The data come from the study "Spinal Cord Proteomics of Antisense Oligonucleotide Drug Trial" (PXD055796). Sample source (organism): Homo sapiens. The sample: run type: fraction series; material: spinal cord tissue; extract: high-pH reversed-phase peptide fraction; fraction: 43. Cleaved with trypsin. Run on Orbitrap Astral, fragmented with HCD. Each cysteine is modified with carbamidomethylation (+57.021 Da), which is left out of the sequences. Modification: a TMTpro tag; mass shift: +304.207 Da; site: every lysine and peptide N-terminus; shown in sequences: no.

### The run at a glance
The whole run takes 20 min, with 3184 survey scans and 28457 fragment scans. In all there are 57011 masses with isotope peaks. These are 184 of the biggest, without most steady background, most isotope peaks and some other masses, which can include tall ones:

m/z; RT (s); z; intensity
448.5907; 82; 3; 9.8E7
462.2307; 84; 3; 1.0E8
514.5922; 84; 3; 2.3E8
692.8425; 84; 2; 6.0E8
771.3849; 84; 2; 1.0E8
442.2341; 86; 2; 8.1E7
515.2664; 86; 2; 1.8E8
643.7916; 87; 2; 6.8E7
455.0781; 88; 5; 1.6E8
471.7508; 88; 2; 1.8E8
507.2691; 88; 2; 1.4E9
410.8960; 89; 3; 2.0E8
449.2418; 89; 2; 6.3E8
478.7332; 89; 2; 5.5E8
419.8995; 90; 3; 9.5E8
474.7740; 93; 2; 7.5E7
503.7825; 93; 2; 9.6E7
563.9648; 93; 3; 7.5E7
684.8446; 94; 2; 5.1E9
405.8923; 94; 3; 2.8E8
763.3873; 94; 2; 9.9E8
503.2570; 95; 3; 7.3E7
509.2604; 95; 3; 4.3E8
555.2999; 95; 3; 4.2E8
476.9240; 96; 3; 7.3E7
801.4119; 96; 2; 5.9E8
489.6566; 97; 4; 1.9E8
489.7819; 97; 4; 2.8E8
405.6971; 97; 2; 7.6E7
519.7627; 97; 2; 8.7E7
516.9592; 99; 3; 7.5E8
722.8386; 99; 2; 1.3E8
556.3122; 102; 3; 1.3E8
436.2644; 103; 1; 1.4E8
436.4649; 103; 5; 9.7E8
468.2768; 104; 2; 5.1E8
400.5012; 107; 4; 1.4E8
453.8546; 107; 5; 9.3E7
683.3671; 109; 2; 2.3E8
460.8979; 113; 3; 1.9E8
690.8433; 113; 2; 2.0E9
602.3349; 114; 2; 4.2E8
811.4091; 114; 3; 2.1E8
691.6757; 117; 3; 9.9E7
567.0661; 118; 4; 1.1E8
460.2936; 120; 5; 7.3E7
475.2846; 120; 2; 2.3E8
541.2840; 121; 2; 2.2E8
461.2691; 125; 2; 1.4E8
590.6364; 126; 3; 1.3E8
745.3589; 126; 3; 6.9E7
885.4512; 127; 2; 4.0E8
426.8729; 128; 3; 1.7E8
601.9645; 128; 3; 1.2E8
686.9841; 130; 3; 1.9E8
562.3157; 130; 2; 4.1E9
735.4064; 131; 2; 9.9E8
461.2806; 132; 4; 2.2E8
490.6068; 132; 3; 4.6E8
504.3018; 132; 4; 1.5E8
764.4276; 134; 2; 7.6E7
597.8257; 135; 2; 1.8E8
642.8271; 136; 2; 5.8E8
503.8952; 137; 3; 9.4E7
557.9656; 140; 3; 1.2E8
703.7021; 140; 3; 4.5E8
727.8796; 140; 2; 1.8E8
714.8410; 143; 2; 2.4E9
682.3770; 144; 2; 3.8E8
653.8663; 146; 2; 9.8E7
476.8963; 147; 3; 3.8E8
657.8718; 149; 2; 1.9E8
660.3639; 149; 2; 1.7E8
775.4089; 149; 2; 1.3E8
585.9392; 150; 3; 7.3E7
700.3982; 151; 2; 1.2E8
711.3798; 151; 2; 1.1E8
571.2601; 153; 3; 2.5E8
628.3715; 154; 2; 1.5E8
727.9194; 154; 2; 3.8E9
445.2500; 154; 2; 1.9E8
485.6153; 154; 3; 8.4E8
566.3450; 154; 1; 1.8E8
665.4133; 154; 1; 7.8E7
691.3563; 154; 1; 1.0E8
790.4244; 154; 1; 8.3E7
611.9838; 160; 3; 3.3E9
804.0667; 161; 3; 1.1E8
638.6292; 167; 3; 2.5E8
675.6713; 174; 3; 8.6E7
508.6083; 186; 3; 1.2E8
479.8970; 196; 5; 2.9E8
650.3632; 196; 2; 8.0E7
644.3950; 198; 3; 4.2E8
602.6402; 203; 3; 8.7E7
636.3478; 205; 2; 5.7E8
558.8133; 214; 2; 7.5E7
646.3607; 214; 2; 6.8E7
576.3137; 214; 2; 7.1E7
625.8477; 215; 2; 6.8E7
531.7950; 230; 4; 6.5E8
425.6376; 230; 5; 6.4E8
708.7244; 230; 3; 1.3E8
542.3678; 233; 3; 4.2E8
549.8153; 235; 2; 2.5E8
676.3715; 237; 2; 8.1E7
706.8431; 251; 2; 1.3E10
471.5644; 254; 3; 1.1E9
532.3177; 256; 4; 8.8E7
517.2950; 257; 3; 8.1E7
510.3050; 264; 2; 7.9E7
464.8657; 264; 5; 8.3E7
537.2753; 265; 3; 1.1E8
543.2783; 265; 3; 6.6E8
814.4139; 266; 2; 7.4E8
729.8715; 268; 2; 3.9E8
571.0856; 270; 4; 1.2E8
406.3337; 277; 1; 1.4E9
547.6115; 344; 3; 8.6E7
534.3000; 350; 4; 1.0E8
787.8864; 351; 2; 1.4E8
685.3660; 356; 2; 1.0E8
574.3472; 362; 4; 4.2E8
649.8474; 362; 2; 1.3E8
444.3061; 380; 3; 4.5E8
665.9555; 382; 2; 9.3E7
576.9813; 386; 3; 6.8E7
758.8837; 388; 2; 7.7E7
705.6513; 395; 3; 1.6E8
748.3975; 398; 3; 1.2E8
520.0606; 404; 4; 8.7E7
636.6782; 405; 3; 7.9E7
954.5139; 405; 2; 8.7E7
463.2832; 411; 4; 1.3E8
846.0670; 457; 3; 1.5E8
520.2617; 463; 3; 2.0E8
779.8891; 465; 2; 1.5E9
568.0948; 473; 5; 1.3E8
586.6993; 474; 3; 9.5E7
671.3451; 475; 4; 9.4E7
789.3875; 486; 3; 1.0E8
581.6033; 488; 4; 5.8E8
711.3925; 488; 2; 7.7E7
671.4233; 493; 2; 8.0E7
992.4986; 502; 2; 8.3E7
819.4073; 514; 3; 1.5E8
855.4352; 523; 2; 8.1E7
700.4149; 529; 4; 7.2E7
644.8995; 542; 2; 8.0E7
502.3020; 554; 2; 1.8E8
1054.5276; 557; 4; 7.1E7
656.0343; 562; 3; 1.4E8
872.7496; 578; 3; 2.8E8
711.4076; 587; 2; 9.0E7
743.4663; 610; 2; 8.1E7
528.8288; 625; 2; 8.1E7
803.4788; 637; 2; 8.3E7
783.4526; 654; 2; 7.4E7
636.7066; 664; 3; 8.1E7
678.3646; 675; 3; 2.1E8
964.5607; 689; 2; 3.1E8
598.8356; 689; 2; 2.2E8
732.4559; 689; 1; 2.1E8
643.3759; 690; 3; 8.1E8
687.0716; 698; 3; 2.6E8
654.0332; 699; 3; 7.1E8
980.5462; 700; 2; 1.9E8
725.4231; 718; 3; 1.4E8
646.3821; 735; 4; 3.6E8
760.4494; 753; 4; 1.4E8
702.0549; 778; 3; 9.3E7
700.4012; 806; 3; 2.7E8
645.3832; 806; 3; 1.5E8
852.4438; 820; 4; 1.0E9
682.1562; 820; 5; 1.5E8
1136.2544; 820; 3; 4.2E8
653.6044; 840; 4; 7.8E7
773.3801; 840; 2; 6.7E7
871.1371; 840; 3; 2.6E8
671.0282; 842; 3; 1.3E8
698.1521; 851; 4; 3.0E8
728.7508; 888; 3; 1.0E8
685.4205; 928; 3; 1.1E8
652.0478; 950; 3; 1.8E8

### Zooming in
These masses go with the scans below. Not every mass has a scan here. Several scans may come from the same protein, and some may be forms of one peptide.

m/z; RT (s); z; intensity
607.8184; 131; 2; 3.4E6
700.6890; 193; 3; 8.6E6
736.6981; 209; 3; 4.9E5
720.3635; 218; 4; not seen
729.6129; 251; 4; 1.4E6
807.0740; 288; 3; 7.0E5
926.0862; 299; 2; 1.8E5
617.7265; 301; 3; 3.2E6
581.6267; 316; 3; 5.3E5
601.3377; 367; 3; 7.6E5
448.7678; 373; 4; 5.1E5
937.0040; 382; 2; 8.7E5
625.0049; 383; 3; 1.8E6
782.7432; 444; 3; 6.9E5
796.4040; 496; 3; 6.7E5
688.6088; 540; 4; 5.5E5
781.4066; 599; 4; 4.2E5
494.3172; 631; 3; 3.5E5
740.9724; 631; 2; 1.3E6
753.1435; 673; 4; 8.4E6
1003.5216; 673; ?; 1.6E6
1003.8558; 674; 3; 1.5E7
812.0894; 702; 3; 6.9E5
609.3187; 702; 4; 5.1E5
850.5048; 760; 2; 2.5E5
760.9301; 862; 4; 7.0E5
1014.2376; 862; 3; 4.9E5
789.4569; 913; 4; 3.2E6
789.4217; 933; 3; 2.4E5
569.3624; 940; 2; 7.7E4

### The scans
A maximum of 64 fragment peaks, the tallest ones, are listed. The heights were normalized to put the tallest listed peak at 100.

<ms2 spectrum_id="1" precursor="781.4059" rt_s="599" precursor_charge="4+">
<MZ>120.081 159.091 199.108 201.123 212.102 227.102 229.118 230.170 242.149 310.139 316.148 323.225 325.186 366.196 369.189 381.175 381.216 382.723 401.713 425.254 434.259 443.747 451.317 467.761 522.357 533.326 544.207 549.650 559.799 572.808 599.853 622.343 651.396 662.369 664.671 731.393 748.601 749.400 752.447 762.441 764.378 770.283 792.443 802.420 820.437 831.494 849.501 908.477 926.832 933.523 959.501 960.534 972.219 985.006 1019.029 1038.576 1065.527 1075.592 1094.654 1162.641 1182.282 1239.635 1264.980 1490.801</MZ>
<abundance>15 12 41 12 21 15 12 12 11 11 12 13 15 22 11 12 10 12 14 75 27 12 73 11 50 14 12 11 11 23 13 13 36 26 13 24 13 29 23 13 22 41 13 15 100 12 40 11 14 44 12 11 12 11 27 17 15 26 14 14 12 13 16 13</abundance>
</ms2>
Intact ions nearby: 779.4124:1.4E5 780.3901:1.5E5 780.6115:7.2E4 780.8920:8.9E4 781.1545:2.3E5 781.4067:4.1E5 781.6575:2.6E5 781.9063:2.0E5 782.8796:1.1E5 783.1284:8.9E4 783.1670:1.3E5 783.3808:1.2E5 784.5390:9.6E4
Best hit: EVESALQTVDLNEGDAAPEPTEAK selected as M+1
Chance of being right: 0.95
Source protein: Breast carcinoma-amplified sequence 1 (BCAS1, O75363)
Fragment ions: internal PT 199.108; internal TV 201.123; internal PE 227.102; internal VE 229.118; internal LQ 242.149; internal VES 316.148; y5++ 425.254; b1+ 434.259; y1+ 451.317; y2+ 522.357; b2+ 533.326; y3+ 651.396; b3+ 662.369; b4-H2O+ 731.393; b4+ 749.400; y4+ 752.447; a5+ 792.443; b5-H2O+ 802.420; b5+ 820.437; y5-H2O+ 831.494; y5+ 849.501; b6+ 933.523; y6-H2O+ 960.534; y7+ 1075.592

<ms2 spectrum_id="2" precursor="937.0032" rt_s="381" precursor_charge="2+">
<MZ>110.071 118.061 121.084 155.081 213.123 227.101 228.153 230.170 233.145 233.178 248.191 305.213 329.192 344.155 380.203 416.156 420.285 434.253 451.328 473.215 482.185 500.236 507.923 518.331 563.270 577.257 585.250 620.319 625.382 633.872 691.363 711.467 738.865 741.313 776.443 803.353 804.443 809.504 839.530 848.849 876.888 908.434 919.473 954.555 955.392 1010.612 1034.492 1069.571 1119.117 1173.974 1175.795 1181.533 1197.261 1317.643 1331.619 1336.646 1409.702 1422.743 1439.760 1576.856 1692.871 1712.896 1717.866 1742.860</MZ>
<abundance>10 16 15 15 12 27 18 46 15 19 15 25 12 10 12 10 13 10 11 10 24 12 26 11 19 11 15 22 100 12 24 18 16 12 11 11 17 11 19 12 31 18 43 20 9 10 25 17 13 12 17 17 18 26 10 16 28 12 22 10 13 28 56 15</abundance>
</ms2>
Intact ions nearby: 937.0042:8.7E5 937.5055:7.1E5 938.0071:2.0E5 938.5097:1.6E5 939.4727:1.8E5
Best hit: EADAIDDTLSSK
Chance of being right: 0.99
Source protein: Disheveled-associated activator of morphogenesis 1 (DAAM1, Q9Y4D1)
Fragment ions: cleaved tag 305.213; b1+ 434.253; y1+ 451.328; b3+ 620.319; y3+ 625.382; b4+ 691.363; b5+ 804.443; y5+ 839.530; b6+ 919.473; y6+ 954.555; b7+ 1034.492; y7+ 1069.571; b10-H2O+ 1317.643; y11-NH3+ 1422.743; y11+ 1439.760

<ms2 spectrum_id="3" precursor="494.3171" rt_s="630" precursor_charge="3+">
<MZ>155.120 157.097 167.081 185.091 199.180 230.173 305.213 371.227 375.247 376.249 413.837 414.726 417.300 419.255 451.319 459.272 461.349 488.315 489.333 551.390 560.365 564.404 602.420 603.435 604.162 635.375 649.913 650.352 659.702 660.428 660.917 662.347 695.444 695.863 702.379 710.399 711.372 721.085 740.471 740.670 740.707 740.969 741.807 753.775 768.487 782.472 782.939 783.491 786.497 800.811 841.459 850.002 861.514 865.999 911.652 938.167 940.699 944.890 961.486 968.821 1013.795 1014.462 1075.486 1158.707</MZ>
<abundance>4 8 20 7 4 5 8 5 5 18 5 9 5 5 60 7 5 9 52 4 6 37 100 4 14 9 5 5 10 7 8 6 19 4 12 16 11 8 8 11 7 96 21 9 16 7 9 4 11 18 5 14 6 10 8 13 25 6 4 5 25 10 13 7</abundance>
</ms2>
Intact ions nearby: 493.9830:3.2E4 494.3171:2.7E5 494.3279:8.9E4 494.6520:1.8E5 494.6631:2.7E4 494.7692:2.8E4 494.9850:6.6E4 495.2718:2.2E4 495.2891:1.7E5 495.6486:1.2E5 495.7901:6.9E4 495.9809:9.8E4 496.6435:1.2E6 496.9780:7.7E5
Best hit: ALLPSMIK
Chance of being right: 0.99
Source protein: Dehydrogenase/reductase SDR family member 7B (DHRS7B, Q6IAN0)
Fragment ions: cleaved tag 305.213; b1+ 376.249; y1+ 451.319; p-H2O+++ 488.315; b2+ 489.333; y2+ 564.404; b3+ 602.420; y3+ 695.444; p++ 740.969; b5-H2O+ 768.487; y4+ 782.472; b5+ 786.497; y5-H2O+ 861.514

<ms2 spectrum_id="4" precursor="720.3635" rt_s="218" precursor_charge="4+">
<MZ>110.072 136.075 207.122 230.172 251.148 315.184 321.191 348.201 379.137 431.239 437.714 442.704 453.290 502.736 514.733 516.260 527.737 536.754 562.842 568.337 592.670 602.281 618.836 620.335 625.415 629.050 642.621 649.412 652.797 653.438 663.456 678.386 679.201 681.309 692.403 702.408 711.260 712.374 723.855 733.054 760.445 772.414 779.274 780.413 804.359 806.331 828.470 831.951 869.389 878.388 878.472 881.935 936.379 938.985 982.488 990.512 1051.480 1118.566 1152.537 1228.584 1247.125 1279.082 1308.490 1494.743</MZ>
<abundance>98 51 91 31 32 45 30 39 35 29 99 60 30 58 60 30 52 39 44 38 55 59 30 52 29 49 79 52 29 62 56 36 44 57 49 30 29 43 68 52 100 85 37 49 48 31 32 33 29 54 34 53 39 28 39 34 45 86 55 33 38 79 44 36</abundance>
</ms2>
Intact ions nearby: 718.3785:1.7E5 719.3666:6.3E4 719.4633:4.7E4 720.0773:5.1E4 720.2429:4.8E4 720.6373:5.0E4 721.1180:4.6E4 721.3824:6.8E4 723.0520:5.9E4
Best hit: DTEN[+0.9840]HTSVDGYTEPHIQPTK
Chance of being right: 0.25
Source protein: Serine/threonine-protein kinase MARK1 (MARK1, Q9P0L2), if the peptide is right
Fragment ions: imm H 110.072; imm Y 136.075; internal PHI 348.201; b5-H2O++ 442.704; y7++ 562.842; y3+ 649.412; b9++ 652.797; b10++ 681.309; y4-NH3+ 760.445; b12-H2O++ 804.359; b16++ 1051.480

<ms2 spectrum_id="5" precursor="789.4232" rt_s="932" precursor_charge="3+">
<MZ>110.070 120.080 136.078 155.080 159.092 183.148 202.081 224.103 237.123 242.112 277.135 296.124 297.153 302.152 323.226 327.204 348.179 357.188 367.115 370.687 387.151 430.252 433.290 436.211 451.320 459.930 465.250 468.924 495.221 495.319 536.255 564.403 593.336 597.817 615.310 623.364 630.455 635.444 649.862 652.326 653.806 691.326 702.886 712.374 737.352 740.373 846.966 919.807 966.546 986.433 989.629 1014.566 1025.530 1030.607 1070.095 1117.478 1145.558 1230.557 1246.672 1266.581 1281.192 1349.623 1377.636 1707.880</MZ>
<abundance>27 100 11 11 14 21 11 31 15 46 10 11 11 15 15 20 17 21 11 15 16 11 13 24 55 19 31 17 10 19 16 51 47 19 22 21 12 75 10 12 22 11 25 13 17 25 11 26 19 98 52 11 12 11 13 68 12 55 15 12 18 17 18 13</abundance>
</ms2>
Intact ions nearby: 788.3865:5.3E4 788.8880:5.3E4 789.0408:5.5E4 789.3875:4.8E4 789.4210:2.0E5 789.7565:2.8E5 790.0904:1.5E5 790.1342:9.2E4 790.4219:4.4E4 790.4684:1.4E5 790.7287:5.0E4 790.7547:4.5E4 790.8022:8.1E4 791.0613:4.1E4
Best hit: CQFMDMLFPGSIALK
Chance of being right: 0.99
Source protein: Microtubule-associated protein RP/EB family member 1 (MAPRE1, Q15691)
Fragment ions: imm F 120.080; internal PG 155.080; internal PGS-H2O 224.103; internal PGS 242.112; internal FPG 302.152; y1+ 451.320; b1+ 465.250; y7++ 495.319; y2+ 564.403; y3+ 635.444; a3+ 712.374; b3+ 740.373; b5+ 986.433; y7+ 989.629; b6+ 1117.478; b7+ 1230.557; b8+ 1377.636

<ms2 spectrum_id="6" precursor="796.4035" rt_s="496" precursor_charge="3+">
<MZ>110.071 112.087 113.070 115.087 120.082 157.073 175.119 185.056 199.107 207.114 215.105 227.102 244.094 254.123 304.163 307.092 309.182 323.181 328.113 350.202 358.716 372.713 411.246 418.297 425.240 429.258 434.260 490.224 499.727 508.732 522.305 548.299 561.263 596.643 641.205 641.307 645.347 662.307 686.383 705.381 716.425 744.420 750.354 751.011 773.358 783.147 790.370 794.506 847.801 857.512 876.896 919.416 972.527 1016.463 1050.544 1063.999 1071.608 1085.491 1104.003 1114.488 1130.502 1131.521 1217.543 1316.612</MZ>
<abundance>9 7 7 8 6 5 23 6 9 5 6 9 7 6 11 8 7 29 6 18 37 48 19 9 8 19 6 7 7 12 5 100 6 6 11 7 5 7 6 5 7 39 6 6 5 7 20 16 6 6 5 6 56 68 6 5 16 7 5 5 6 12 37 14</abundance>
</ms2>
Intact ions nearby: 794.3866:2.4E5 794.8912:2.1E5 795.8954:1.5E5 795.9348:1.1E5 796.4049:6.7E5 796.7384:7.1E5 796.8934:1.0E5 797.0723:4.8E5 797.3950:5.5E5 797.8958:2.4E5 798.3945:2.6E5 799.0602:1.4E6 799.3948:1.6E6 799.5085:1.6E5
Best hit: ENPVLDVVSNPEQTAGEER
Chance of being right: 0.99
Source protein: TP53-binding protein 1 (TP53BP1, Q12888)
Fragment ions: imm R-NH3 112.087; y1+ 175.119; internal PE-CO 199.107; internal DV 215.105; internal PE 227.102; y2+ 304.163; internal PVLD 425.240; b1+ 434.260; y4+ 490.224; y9-H2O++ 499.727; y9++ 508.732; b2+ 548.299; y5+ 561.263; b3+ 645.347; y6+ 662.307; a4+ 716.425; b4+ 744.420; y7+ 790.370; b5+ 857.512; y8+ 919.416; b6+ 972.527; y9+ 1016.463; b7+ 1071.608; y10+ 1130.502; y11+ 1217.543; y12+ 1316.612

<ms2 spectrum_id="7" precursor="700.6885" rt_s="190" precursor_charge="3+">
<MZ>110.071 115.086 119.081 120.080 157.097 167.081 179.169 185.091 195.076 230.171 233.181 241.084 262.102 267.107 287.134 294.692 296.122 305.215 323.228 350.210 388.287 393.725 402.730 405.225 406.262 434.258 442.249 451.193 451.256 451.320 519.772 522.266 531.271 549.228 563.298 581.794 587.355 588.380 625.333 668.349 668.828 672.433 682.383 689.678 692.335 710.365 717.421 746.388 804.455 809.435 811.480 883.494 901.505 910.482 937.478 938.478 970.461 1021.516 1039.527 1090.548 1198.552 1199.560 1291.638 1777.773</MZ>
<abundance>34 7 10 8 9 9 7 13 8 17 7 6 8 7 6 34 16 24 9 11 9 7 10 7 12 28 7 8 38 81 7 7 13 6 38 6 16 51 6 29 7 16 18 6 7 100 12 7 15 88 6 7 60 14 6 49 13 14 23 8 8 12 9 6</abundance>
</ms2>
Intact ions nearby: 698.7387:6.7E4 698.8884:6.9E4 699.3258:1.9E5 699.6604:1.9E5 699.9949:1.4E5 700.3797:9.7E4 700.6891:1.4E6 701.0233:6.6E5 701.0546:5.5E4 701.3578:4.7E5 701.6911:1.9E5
Best hit: EEFVETCPSEHK
Chance of being right: 0.99
Source protein: Microtubule-associated protein 2 (MAP2, P11137)
Fragment ions: imm H 110.071; imm F 120.080; internal PS-CO 157.097; internal PS-H2O 167.081; internal PS 185.091; internal EH 267.107; y2++ 294.692; cleaved tag 305.215; y3-H2O++ 350.210; y4-H2O++ 393.725; y4++ 402.730; a1+ 406.262; b1+ 434.258; y5-H2O++ 442.249; internal PSEH 451.193; y5++ 451.256; y1+ 451.320; y6-H2O++ 522.266; y6++ 531.271; b2+ 563.298; y7++ 581.794; y2+ 588.380; b3+ 710.365; y3+ 717.421; y4+ 804.455; b4+ 809.435; y5-H2O+ 883.494; y5+ 901.505; a5+ 910.482; b5+ 938.478; b6-H2O+ 1021.516; b6+ 1039.527; b7+ 1199.560

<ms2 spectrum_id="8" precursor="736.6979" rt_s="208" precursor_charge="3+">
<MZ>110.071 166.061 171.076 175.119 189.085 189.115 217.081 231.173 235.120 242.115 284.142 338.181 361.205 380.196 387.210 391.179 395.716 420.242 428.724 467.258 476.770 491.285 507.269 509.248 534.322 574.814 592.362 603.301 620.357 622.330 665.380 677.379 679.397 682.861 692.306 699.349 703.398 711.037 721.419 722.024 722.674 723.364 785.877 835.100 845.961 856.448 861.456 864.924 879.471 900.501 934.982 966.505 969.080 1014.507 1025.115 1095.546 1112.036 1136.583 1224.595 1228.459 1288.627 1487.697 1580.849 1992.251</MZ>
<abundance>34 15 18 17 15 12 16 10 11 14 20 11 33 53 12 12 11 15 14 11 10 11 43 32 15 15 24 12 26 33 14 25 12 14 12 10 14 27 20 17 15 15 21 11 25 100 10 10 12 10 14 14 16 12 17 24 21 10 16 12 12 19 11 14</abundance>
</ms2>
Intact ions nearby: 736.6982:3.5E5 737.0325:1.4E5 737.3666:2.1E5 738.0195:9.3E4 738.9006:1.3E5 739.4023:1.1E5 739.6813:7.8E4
Best hit: N[+0.9840]SITSATDEQPHIGNYR
Chance of being right: 0.99
Source protein: Serine/threonine-protein kinase MARK1 (MARK1, Q9P0L2)
Fragment ions: imm H 110.071; internal TS-H2O 171.076; y1+ 175.119; internal TS 189.085; internal TD 217.081; internal PH 235.120; y2+ 338.181; y6++ 380.196; b1+ 420.242; y7++ 428.724; b2+ 507.269; y4+ 509.248; a3+ 592.362; b3+ 620.357; y5+ 622.330; y12-NH3++ 692.306; b4-H2O+ 703.398; y14-H2O++ 785.877; y7+ 856.448; b6-H2O+ 861.456; b6+ 879.471; b8+ 1095.546; b9+ 1224.595; y13+ 1487.697

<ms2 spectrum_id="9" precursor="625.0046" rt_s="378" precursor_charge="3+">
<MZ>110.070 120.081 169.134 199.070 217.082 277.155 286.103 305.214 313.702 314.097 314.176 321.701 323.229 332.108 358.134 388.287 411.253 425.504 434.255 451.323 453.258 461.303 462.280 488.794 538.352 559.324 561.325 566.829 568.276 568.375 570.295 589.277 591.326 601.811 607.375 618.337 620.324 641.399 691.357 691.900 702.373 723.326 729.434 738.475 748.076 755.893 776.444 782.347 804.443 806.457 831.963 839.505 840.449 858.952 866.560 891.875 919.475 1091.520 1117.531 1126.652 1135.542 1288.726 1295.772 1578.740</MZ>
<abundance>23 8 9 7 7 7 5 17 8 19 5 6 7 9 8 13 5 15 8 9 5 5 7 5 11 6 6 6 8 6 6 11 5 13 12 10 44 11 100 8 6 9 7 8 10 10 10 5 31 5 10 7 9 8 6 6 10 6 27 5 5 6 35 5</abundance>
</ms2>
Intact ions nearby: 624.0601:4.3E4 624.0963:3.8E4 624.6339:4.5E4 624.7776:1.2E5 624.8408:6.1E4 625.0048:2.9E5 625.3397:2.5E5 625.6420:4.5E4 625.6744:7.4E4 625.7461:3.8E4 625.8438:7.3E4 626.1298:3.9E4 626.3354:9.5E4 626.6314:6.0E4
Same neutral mass as scan 2, at another charge and at about the same time. The peaks in common include that scan's b1+, b3+, b4+, b5+, b6+ and y1+.
Best hit: EADAIDDTLSSK
Chance of being right: 0.99
Source protein: Disheveled-associated activator of morphogenesis 1 (DAAM1, Q9Y4D1)
Fragment ions: cleaved tag 305.214; internal DDT-H2O 314.097; internal DDT 332.108; y5-H2O++ 411.253; b1+ 434.255; y1+ 451.323; y2+ 538.352; y3-H2O+ 607.375; y9-H2O++ 618.337; b3+ 620.324; b4+ 691.357; y4+ 738.475; a5+ 776.444; b5+ 804.443; y5+ 839.505; b6+ 919.475; b8-H2O+ 1117.531; b8+ 1135.542

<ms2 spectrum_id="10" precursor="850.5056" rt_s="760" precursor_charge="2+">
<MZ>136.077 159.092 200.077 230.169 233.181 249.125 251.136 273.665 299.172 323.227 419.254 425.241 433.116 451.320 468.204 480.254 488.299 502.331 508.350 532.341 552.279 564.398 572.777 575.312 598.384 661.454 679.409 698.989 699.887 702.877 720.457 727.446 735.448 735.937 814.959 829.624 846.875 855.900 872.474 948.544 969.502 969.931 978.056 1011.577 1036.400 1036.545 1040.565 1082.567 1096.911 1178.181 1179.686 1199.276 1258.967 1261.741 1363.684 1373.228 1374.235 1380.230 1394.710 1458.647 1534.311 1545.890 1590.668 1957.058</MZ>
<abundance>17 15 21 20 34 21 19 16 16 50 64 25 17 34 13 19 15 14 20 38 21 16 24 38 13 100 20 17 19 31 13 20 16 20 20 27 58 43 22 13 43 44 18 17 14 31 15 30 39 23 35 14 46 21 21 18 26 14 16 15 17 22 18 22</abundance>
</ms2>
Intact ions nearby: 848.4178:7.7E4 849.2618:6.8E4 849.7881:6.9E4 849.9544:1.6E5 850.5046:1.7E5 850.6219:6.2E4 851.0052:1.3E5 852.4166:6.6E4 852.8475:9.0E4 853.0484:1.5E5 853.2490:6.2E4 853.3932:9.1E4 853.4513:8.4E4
Best hit: NIFSCLPLK
Chance of being right: 0.98
Source protein: Epoxide hydrolase 4 (EPHX4, Q8IUS5)
Fragment ions: b1+ 419.254; y1+ 451.320; b2+ 532.341; y2+ 564.398; y3+ 661.454; b3+ 679.409

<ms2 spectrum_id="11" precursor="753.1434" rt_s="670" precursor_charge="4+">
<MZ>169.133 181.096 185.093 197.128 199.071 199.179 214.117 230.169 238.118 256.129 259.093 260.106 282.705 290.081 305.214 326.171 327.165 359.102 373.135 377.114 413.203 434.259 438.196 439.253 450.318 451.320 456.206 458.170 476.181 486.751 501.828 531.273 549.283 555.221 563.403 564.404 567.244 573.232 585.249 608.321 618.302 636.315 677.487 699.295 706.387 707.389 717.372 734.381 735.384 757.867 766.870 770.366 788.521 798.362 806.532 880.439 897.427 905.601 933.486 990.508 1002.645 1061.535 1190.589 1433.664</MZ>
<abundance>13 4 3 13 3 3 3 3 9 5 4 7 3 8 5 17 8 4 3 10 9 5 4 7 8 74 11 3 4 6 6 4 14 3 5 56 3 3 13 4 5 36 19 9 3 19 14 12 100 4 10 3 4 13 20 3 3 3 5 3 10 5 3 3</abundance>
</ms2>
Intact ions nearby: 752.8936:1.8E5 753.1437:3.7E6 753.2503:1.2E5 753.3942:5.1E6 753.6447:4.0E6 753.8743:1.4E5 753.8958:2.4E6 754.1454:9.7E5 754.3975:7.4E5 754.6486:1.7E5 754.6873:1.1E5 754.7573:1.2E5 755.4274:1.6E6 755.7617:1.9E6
Best hit: EDSVPTGAEENVVCESPVEIIK
Chance of being right: 0.99
Source protein: Breast carcinoma-amplified sequence 1 (BCAS1, O75363)
Fragment ions: internal VP-CO 169.133; internal SP 185.093; internal VP 197.128; internal NV 214.117; internal PTG-H2O 238.118; internal PTG 256.129; internal EE 259.093; internal VC 260.106; y2++ 282.705; internal CE 290.081; cleaved tag 305.214; internal PVE 326.171; internal PTGA 327.165; internal CES-H2O 359.102; internal EEN 373.135; internal CES 377.114; internal ESPV 413.203; b1+ 434.259; internal PVEI 439.253; y1+ 451.320; internal PTGAE 456.206; internal VCES 476.181; y6++ 501.828; b2-H2O+ 531.273; b2+ 549.283; y2+ 564.404; internal PTGAEE 585.249; a3+ 608.321; b3-H2O+ 618.302; b3+ 636.315; y3+ 677.487; a4+ 707.389; b4-H2O+ 717.372; b4+ 735.384; y4-H2O+ 788.521; y4+ 806.532; y5+ 905.601; b6+ 933.486; b7+ 990.508; y6+ 1002.645; b8+ 1061.535; b9+ 1190.589; b11+ 1433.664

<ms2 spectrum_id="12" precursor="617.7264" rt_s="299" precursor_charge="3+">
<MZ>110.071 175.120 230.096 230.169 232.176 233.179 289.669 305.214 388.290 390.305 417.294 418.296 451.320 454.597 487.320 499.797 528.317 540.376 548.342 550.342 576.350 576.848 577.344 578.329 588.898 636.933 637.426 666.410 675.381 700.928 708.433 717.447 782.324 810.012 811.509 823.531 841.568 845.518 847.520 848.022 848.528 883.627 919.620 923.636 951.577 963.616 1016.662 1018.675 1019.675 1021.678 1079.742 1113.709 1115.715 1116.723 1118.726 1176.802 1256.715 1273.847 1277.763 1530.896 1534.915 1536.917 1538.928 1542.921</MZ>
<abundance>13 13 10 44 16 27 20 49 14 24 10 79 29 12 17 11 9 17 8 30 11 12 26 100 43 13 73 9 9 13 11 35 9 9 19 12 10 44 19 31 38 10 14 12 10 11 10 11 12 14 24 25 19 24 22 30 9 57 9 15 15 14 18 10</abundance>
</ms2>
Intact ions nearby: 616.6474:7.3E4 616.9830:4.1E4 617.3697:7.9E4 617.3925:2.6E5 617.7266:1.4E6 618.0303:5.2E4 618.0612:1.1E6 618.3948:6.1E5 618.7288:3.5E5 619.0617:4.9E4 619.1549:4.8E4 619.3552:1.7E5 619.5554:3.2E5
Best hit: LCPPPVKK
Chance of being right: 0.99
Source protein: Ras-related C3 botulinum toxin substrate 1 (RAC1, P63000) (or a close relative)
Fragment ions: cleaved tag 305.214; a1+ 390.305; b1+ 418.296; y1+ 451.320; y4++ 540.376; a2+ 550.342; b2+ 578.329; y5++ 588.898; y6++ 637.426; b3+ 675.381; b7++ 700.928; y7++ 717.447; internal PPPVK 823.531; y2+ 883.627; y4+ 1079.742; y5+ 1176.802; y6+ 1273.847

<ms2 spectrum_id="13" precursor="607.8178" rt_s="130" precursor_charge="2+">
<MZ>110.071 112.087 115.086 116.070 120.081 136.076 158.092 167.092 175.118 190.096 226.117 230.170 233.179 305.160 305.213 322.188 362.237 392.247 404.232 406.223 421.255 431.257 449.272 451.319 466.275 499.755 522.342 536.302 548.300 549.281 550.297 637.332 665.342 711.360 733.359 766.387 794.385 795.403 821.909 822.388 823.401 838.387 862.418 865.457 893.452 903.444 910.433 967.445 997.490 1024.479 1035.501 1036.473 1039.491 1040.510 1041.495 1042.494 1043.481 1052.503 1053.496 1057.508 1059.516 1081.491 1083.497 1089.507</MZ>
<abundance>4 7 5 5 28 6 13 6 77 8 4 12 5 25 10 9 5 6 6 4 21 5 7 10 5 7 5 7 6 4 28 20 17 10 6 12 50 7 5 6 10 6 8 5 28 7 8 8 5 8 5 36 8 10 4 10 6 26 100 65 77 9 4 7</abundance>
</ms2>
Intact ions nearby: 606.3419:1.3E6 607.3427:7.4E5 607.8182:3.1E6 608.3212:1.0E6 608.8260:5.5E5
Best hit: SGSEEVFR
Chance of being right: 0.99
Source protein: Disheveled-associated activator of morphogenesis 1 (DAAM1, Q9Y4D1)
Fragment ions: imm R-NH3 112.087; imm F 120.081; y1-NH3+ 158.092; y1+ 175.118; y2-NH3+ 305.160; cleaved tag 305.213; y2+ 322.188; b1+ 392.247; y3-NH3+ 404.232; y3+ 421.255; b2-H2O+ 431.257; b2+ 449.272; b3+ 536.302; y4+ 550.297; b4+ 665.342; a5+ 766.387; b5+ 794.385; y7+ 823.401; a6+ 865.457; b6+ 893.452; b7+ 1040.510

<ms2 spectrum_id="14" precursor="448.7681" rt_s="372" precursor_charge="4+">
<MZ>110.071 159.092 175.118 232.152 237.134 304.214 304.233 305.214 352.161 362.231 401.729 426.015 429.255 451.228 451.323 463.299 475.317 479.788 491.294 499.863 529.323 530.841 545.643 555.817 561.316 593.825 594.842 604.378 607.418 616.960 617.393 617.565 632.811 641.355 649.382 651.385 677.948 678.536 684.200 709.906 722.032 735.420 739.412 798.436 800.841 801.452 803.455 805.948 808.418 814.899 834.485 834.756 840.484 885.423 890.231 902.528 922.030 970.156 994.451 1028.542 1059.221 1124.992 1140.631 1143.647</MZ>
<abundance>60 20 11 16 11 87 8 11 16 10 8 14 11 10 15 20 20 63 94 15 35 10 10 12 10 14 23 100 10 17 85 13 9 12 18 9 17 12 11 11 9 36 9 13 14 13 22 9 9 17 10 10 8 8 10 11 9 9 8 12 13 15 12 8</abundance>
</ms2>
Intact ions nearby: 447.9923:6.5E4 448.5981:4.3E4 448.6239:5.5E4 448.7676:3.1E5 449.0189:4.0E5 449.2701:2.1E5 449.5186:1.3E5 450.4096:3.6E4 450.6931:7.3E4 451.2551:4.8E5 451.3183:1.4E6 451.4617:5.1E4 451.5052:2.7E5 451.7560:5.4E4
Best hit: WLMVHVDKR
Chance of being right: 0.99
Source protein: Ubiquitin carboxyl-terminal hydrolase 47 (USP47, Q96K76)
Fragment ions: imm H 110.071; imm W 159.092; y1+ 175.118; internal VH 237.134; y2++ 304.214; cleaved tag 305.214; internal HVD 352.161; internal VHVD 451.228; a1+ 463.299; y5++ 479.788; b1+ 491.294; y6++ 529.323; y7++ 594.842; b2+ 604.378; y2+ 607.418; y8++ 651.385; b3+ 735.420; b4+ 834.485

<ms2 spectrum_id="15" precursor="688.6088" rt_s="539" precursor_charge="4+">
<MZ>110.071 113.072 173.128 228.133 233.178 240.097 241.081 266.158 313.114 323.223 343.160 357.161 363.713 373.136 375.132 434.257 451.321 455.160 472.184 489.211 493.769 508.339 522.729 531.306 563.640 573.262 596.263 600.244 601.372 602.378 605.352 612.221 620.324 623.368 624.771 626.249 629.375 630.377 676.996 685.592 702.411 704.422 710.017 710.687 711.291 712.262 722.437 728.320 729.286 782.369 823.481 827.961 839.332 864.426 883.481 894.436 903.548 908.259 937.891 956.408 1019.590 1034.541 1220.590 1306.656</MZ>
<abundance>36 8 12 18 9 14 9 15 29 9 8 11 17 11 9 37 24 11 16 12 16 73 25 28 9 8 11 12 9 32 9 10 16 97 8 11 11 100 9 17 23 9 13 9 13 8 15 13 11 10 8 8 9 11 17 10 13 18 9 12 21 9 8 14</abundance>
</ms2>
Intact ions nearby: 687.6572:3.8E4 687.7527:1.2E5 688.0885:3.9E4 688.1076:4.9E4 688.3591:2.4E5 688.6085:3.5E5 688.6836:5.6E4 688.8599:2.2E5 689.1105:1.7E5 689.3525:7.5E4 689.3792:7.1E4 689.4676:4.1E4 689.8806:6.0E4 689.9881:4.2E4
Best hit: EPVPMQDQEQVLNDTVDGK selected as M+1
Chance of being right: 0.90
Source protein: Ras GTPase-activating protein 1 (RASA1, P20936)
Fragment ions: internal LND 343.160; internal PMQ 357.161; internal DQE 373.136; internal MQD 375.132; b1+ 434.257; y1+ 451.321; internal PMQD 472.184; y2+ 508.339; b2+ 531.306; internal PMQDQ 600.244; a3+ 602.378; y3-H2O+ 605.352; y3+ 623.368; b3+ 630.377; y4-H2O+ 704.422; y4+ 722.437; internal PMQDQE 729.286; y5+ 823.481; y7-H2O+ 1034.541

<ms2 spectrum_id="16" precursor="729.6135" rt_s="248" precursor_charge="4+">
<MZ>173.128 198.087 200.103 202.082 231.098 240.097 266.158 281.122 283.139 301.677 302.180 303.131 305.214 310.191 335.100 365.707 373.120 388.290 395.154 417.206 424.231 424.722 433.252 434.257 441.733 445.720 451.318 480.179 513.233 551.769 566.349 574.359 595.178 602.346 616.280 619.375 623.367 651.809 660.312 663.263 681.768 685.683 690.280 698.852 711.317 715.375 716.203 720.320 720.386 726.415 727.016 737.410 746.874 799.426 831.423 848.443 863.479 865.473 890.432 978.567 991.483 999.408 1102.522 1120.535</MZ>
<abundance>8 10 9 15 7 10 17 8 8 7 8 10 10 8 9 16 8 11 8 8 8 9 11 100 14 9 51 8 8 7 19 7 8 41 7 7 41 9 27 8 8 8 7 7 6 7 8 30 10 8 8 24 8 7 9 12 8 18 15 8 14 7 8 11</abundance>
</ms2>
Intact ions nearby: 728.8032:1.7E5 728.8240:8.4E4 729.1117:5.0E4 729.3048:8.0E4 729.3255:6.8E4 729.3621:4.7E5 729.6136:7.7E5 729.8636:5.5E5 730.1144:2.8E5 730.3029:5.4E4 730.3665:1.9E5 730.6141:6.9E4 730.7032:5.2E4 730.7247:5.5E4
Best hit: EPAQCTEQATVDTNSLQNGDK selected as M+1
Chance of being right: 0.99
Source protein: Breast carcinoma-amplified sequence 1 (BCAS1, O75363)
Fragment ions: internal AQ 200.103; internal NS 202.082; internal TE 231.098; internal TNS 303.131; cleaved tag 305.214; y5-H2O++ 424.231; y5-NH3++ 424.722; b1+ 434.257; y1+ 451.318; y2+ 566.349; a3+ 574.359; b3+ 602.346; y3+ 623.367; y4-NH3+ 720.386; y4+ 737.410; y5-NH3+ 848.443; y5+ 865.473; b5+ 890.432; y6+ 978.567; b6+ 991.483; b7-H2O+ 1102.522; b7+ 1120.535

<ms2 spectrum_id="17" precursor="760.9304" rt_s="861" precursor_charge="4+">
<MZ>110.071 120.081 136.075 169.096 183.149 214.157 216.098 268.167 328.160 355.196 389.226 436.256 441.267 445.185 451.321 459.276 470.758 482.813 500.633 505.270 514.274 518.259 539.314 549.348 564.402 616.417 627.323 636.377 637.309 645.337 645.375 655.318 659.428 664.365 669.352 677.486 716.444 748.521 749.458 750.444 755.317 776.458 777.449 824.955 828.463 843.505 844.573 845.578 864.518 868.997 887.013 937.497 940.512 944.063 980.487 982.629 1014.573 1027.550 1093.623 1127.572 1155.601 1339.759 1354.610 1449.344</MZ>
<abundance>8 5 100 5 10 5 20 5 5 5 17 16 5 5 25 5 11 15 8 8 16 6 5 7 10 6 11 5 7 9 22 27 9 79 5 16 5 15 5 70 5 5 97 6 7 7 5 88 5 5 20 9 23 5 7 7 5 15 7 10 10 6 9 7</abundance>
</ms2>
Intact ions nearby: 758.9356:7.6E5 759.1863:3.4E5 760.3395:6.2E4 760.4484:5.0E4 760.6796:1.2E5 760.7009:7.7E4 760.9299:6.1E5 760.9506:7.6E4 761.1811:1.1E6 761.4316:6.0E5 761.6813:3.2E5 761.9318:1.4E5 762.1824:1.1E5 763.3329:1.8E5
Best hit: MLDLYSQISSVPIGYSHPALLK
Chance of being right: 0.99
Source protein: 4-aminobutyrate aminotransferase, mitochondrial (ABAT, P80404)
Fragment ions: imm H 110.071; imm Y 136.075; internal PA 169.096; internal SQ 216.098; internal PIG 268.167; b1+ 436.256; internal GYSH 445.185; y1+ 451.321; y11+++ 500.633; internal PIGYS 518.259; b2+ 549.348; y2+ 564.402; a3+ 636.377; y9++ 645.375; internal PIGYSH 655.318; b3+ 664.365; y3+ 677.486; y4+ 748.521; a4+ 749.458; y11++ 750.444; b4+ 777.449; y13++ 843.505; y5+ 845.578; y14++ 887.013; b5+ 940.512; y6+ 982.629; b6+ 1027.550; b7+ 1155.601

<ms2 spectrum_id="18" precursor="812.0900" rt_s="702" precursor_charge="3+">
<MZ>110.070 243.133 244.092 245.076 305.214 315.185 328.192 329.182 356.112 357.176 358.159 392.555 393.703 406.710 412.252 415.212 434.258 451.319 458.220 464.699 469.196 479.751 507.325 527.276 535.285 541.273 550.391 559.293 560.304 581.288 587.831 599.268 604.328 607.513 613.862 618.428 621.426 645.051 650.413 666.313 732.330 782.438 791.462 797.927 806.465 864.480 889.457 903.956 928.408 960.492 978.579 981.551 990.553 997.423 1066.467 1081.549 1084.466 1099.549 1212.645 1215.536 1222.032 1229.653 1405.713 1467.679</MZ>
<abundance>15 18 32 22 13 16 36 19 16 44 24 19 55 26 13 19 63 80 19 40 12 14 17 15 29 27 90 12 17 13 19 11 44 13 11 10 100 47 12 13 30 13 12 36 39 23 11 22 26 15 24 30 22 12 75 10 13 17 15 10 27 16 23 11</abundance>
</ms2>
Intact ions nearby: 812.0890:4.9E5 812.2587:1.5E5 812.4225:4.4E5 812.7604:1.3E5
Best hit: ETS[+79.9663]PESSLIQDEIAVK
Chance of being right: 0.85
Runners-up: ET[+79.9663]SPESSLIQDEIAVK [0.10]
Localization is not certain.
Source protein: Microtubule-associated protein 2 (MAP2, P11137)
Fragment ions (top candidate): cleaved tag 305.214; internal IQD 357.176; internal DEI 358.159; b1+ 434.258; y1+ 451.319; y2+ 550.391; b3-H3PO4+ 604.328; y3+ 621.426; b5+ 928.408; y6+ 978.579; b6-H2O+ 997.423; b7-H2O+ 1084.466; b8+ 1215.536

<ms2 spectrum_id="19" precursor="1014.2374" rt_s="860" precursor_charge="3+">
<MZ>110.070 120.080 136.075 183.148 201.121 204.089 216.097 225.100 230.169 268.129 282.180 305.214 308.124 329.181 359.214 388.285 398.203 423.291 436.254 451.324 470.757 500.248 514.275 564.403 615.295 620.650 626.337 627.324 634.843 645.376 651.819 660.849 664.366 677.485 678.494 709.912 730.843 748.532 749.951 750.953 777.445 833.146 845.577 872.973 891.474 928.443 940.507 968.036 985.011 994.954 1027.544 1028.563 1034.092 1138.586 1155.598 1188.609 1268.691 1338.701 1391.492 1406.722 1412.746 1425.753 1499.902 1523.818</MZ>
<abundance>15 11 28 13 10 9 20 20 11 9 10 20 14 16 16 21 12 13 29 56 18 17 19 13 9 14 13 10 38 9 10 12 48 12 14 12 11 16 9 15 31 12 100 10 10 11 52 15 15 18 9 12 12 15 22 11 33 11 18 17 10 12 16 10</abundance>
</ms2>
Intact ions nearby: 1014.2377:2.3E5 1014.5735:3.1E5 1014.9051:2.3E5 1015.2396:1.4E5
Same neutral mass as scan 17, in a different charge state and at about the same time. Recurring here: that scan's b6+, b7+, y1+, y2+, y3+, y4+, y5+ and y9++.
Best hit: MLDLYSQISSVPIGYSHPALLK
Chance of being right: 0.99
Source protein: 4-aminobutyrate aminotransferase, mitochondrial (ABAT, P80404)
Fragment ions: imm H 110.070; imm Y 136.075; internal IS 201.121; internal SQ 216.097; internal PAL 282.180; cleaved tag 305.214; internal GYS 308.124; internal SQI 329.181; y5++ 423.291; b1+ 436.254; y1+ 451.324; y2+ 564.403; y9++ 645.376; b3+ 664.366; y3+ 677.485; y4+ 748.532; b4+ 777.445; y5+ 845.577; b5+ 940.507; b6+ 1027.544; b7-NH3+ 1138.586; b7+ 1155.598; b8+ 1268.691; b9-NH3+ 1338.701; y11+ 1499.902; b11-H2O+ 1523.818

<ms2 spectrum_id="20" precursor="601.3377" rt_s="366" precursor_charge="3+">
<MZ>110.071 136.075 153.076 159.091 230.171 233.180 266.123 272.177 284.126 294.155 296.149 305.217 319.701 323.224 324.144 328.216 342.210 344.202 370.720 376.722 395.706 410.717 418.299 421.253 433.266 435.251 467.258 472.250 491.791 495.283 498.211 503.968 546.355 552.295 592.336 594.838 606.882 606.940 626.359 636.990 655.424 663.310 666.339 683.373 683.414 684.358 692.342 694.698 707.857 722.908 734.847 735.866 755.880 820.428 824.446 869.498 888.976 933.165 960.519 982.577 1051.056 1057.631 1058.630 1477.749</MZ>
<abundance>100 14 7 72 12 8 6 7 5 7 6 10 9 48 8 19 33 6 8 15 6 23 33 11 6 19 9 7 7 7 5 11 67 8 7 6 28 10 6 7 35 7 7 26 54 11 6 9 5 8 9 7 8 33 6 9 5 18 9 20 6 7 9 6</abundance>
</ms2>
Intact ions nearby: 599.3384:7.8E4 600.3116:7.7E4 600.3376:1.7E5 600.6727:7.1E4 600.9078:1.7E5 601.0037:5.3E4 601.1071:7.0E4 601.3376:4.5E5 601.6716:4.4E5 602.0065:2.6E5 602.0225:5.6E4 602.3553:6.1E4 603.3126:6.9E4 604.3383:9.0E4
Best hit: unidentified

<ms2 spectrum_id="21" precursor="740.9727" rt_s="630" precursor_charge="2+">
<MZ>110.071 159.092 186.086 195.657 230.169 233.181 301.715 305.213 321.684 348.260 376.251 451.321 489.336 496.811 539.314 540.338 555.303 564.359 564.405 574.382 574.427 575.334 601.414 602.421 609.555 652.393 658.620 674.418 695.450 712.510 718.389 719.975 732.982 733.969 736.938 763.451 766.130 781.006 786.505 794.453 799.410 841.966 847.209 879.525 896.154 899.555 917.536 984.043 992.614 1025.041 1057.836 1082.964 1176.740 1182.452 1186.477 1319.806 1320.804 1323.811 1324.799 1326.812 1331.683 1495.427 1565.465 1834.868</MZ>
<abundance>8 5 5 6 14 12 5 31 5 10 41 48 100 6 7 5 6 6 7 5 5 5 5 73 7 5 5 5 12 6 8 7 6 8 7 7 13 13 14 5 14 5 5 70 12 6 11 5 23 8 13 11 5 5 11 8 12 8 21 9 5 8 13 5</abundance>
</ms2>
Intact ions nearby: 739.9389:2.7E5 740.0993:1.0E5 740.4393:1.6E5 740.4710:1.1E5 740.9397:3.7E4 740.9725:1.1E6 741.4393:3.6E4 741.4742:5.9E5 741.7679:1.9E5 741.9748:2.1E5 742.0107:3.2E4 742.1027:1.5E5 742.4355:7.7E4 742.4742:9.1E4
Same neutral mass as scan 3, in a different charge state and at about the same time. Recurring here: that scan's b1+, b2+, b3+, b5+, y1+, y2+ and y3+.
Best hit: ALLPSMIK
Chance of being right: 0.95
Source protein: Dehydrogenase/reductase SDR family member 7B (DHRS7B, Q6IAN0)
Fragment ions: cleaved tag 305.213; a1+ 348.260; b1+ 376.251; y1+ 451.321; b2+ 489.336; y6++ 496.811; y2+ 564.405; a3+ 574.427; b3+ 602.421; y3+ 695.450; b5+ 786.505; y5+ 879.525; y6+ 992.614

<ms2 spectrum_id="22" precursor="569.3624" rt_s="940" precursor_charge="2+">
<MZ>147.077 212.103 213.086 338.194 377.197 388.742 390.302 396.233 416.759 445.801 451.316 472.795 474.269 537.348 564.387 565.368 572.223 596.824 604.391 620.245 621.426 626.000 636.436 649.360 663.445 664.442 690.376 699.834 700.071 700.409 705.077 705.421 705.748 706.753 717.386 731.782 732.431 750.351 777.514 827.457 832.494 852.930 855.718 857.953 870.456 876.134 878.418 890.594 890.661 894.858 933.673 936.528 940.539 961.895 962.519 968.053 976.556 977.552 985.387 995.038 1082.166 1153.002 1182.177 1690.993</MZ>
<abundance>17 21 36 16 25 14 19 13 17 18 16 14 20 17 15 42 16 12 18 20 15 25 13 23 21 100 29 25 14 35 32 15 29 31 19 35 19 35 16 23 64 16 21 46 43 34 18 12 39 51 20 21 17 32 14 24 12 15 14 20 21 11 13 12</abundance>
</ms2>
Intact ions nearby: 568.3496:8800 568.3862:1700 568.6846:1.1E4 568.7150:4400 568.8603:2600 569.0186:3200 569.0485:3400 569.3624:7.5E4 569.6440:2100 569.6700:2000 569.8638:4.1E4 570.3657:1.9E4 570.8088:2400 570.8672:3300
Best hit: not identified

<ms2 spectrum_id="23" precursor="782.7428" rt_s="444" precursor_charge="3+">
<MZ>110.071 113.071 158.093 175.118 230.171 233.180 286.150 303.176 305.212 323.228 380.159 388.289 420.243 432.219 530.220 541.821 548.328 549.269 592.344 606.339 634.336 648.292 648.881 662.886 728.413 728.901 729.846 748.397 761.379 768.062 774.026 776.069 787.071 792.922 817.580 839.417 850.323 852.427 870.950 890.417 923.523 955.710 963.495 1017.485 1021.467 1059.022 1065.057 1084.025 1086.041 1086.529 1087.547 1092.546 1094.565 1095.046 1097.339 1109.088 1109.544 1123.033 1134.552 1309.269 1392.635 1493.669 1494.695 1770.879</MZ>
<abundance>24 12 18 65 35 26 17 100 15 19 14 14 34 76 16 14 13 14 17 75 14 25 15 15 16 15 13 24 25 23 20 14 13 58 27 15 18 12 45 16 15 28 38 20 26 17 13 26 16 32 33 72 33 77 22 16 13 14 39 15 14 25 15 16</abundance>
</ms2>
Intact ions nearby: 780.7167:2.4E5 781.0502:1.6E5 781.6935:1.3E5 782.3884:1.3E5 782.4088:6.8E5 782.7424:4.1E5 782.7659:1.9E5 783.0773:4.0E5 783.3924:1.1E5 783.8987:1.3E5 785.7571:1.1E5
Best hit: DKTEELMELTDEQR selected as M+1
Chance of being right: 0.99
Source protein: Ubiquitin carboxyl-terminal hydrolase 47 (USP47, Q96K76)
Fragment ions: y1-NH3+ 158.093; y1+ 175.118; y2-NH3+ 286.150; y2+ 303.176; cleaved tag 305.212; b1+ 420.243; y3+ 432.219; y4-NH3+ 530.220; b4++ 541.821; b5++ 606.339; y5+ 648.292; b6++ 662.886; b7++ 728.413; y6+ 761.379; b8++ 792.922; y7+ 890.417; y13++ 963.495; y8+ 1021.467; b13++ 1086.041; y9+ 1134.552; y11+ 1392.635; y12+ 1493.669

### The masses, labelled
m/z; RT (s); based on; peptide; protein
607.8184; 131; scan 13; SGSEEVFR; DAAM1
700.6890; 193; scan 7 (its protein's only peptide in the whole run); EEFVETCPSEHK; MAP2 (rests on one peptide)
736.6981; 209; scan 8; N[+0.9840]SITSATDEQPHIGNYR; MARK1
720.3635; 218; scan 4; DTEN[+0.9840]HTSVDGYTEPHIQPTK (only a guess); MARK1, if the peptide is right
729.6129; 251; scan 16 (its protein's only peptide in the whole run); EPAQCTEQATVDTNSLQNGDK selected as M+1; BCAS1 (rests on one peptide)
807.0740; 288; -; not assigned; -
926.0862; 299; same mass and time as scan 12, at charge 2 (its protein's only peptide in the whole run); LCPPPVKK; RAC1 (or a close relative) (rests on one peptide)
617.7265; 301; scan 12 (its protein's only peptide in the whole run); LCPPPVKK; RAC1 (or a close relative) (rests on one peptide)
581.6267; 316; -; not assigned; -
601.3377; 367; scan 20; not assigned; -
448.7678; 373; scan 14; WLMVHVDKR; USP47
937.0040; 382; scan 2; EADAIDDTLSSK; DAAM1
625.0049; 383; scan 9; EADAIDDTLSSK; DAAM1
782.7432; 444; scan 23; DKTEELMELTDEQR selected as M+1; USP47
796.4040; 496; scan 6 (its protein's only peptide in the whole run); ENPVLDVVSNPEQTAGEER; TP53BP1 (rests on one peptide)
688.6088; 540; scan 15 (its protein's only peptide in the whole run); EPVPMQDQEQVLNDTVDGK selected as M+1; RASA1 (rests on one peptide)
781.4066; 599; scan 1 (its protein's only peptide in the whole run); EVESALQTVDLNEGDAAPEPTEAK selected as M+1; BCAS1 (rests on one peptide)
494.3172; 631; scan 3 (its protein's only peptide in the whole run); ALLPSMIK; DHRS7B (rests on one peptide)
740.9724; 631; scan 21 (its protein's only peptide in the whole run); ALLPSMIK; DHRS7B (rests on one peptide)
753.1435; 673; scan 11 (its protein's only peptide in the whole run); EDSVPTGAEENVVCESPVEIIK; BCAS1 (rests on one peptide)
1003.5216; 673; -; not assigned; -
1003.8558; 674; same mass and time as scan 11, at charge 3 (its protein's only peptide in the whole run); EDSVPTGAEENVVCESPVEIIK; BCAS1 (rests on one peptide)
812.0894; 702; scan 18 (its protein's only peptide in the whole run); ETS[+79.9663]PESSLIQDEIAVK (site uncertain); MAP2 (rests on one peptide)
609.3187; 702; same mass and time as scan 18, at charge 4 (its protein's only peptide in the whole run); ETS[+79.9663]PESSLIQDEIAVK (site uncertain); MAP2 (rests on one peptide)
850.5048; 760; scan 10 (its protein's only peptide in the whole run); NIFSCLPLK; EPHX4 (rests on one peptide)
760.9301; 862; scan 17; MLDLYSQISSVPIGYSHPALLK; ABAT
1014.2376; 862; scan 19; MLDLYSQISSVPIGYSHPALLK; ABAT
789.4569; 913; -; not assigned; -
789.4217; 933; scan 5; CQFMDMLFPGSIALK; MAPRE1
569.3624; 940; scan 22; not assigned; -

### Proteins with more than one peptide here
- Scans 1, 11 and 16: 3 peptides of Breast carcinoma-amplified sequence 1 (BCAS1, O75363). These scans cover residues 384-405, 408-431 and 521-541 of its 584 residues.
- Scans 2, 9 and 13: 2 peptides of Disheveled-associated activator of morphogenesis 1 (DAAM1, Q9Y4D1). These scans cover residues 668-679 and 799-806 of its 1078 residues.
- Scans 7 and 18: 2 peptides of Microtubule-associated protein 2 (MAP2, P11137). These scans cover residues 1153-1168 and 1267-1278 of its 1827 residues.
- Scans 14 and 23: 2 peptides of Ubiquitin carboxyl-terminal hydrolase 47 (USP47, Q96K76). These scans cover residues 1051-1059 and 1319-1332 of its 1375 residues.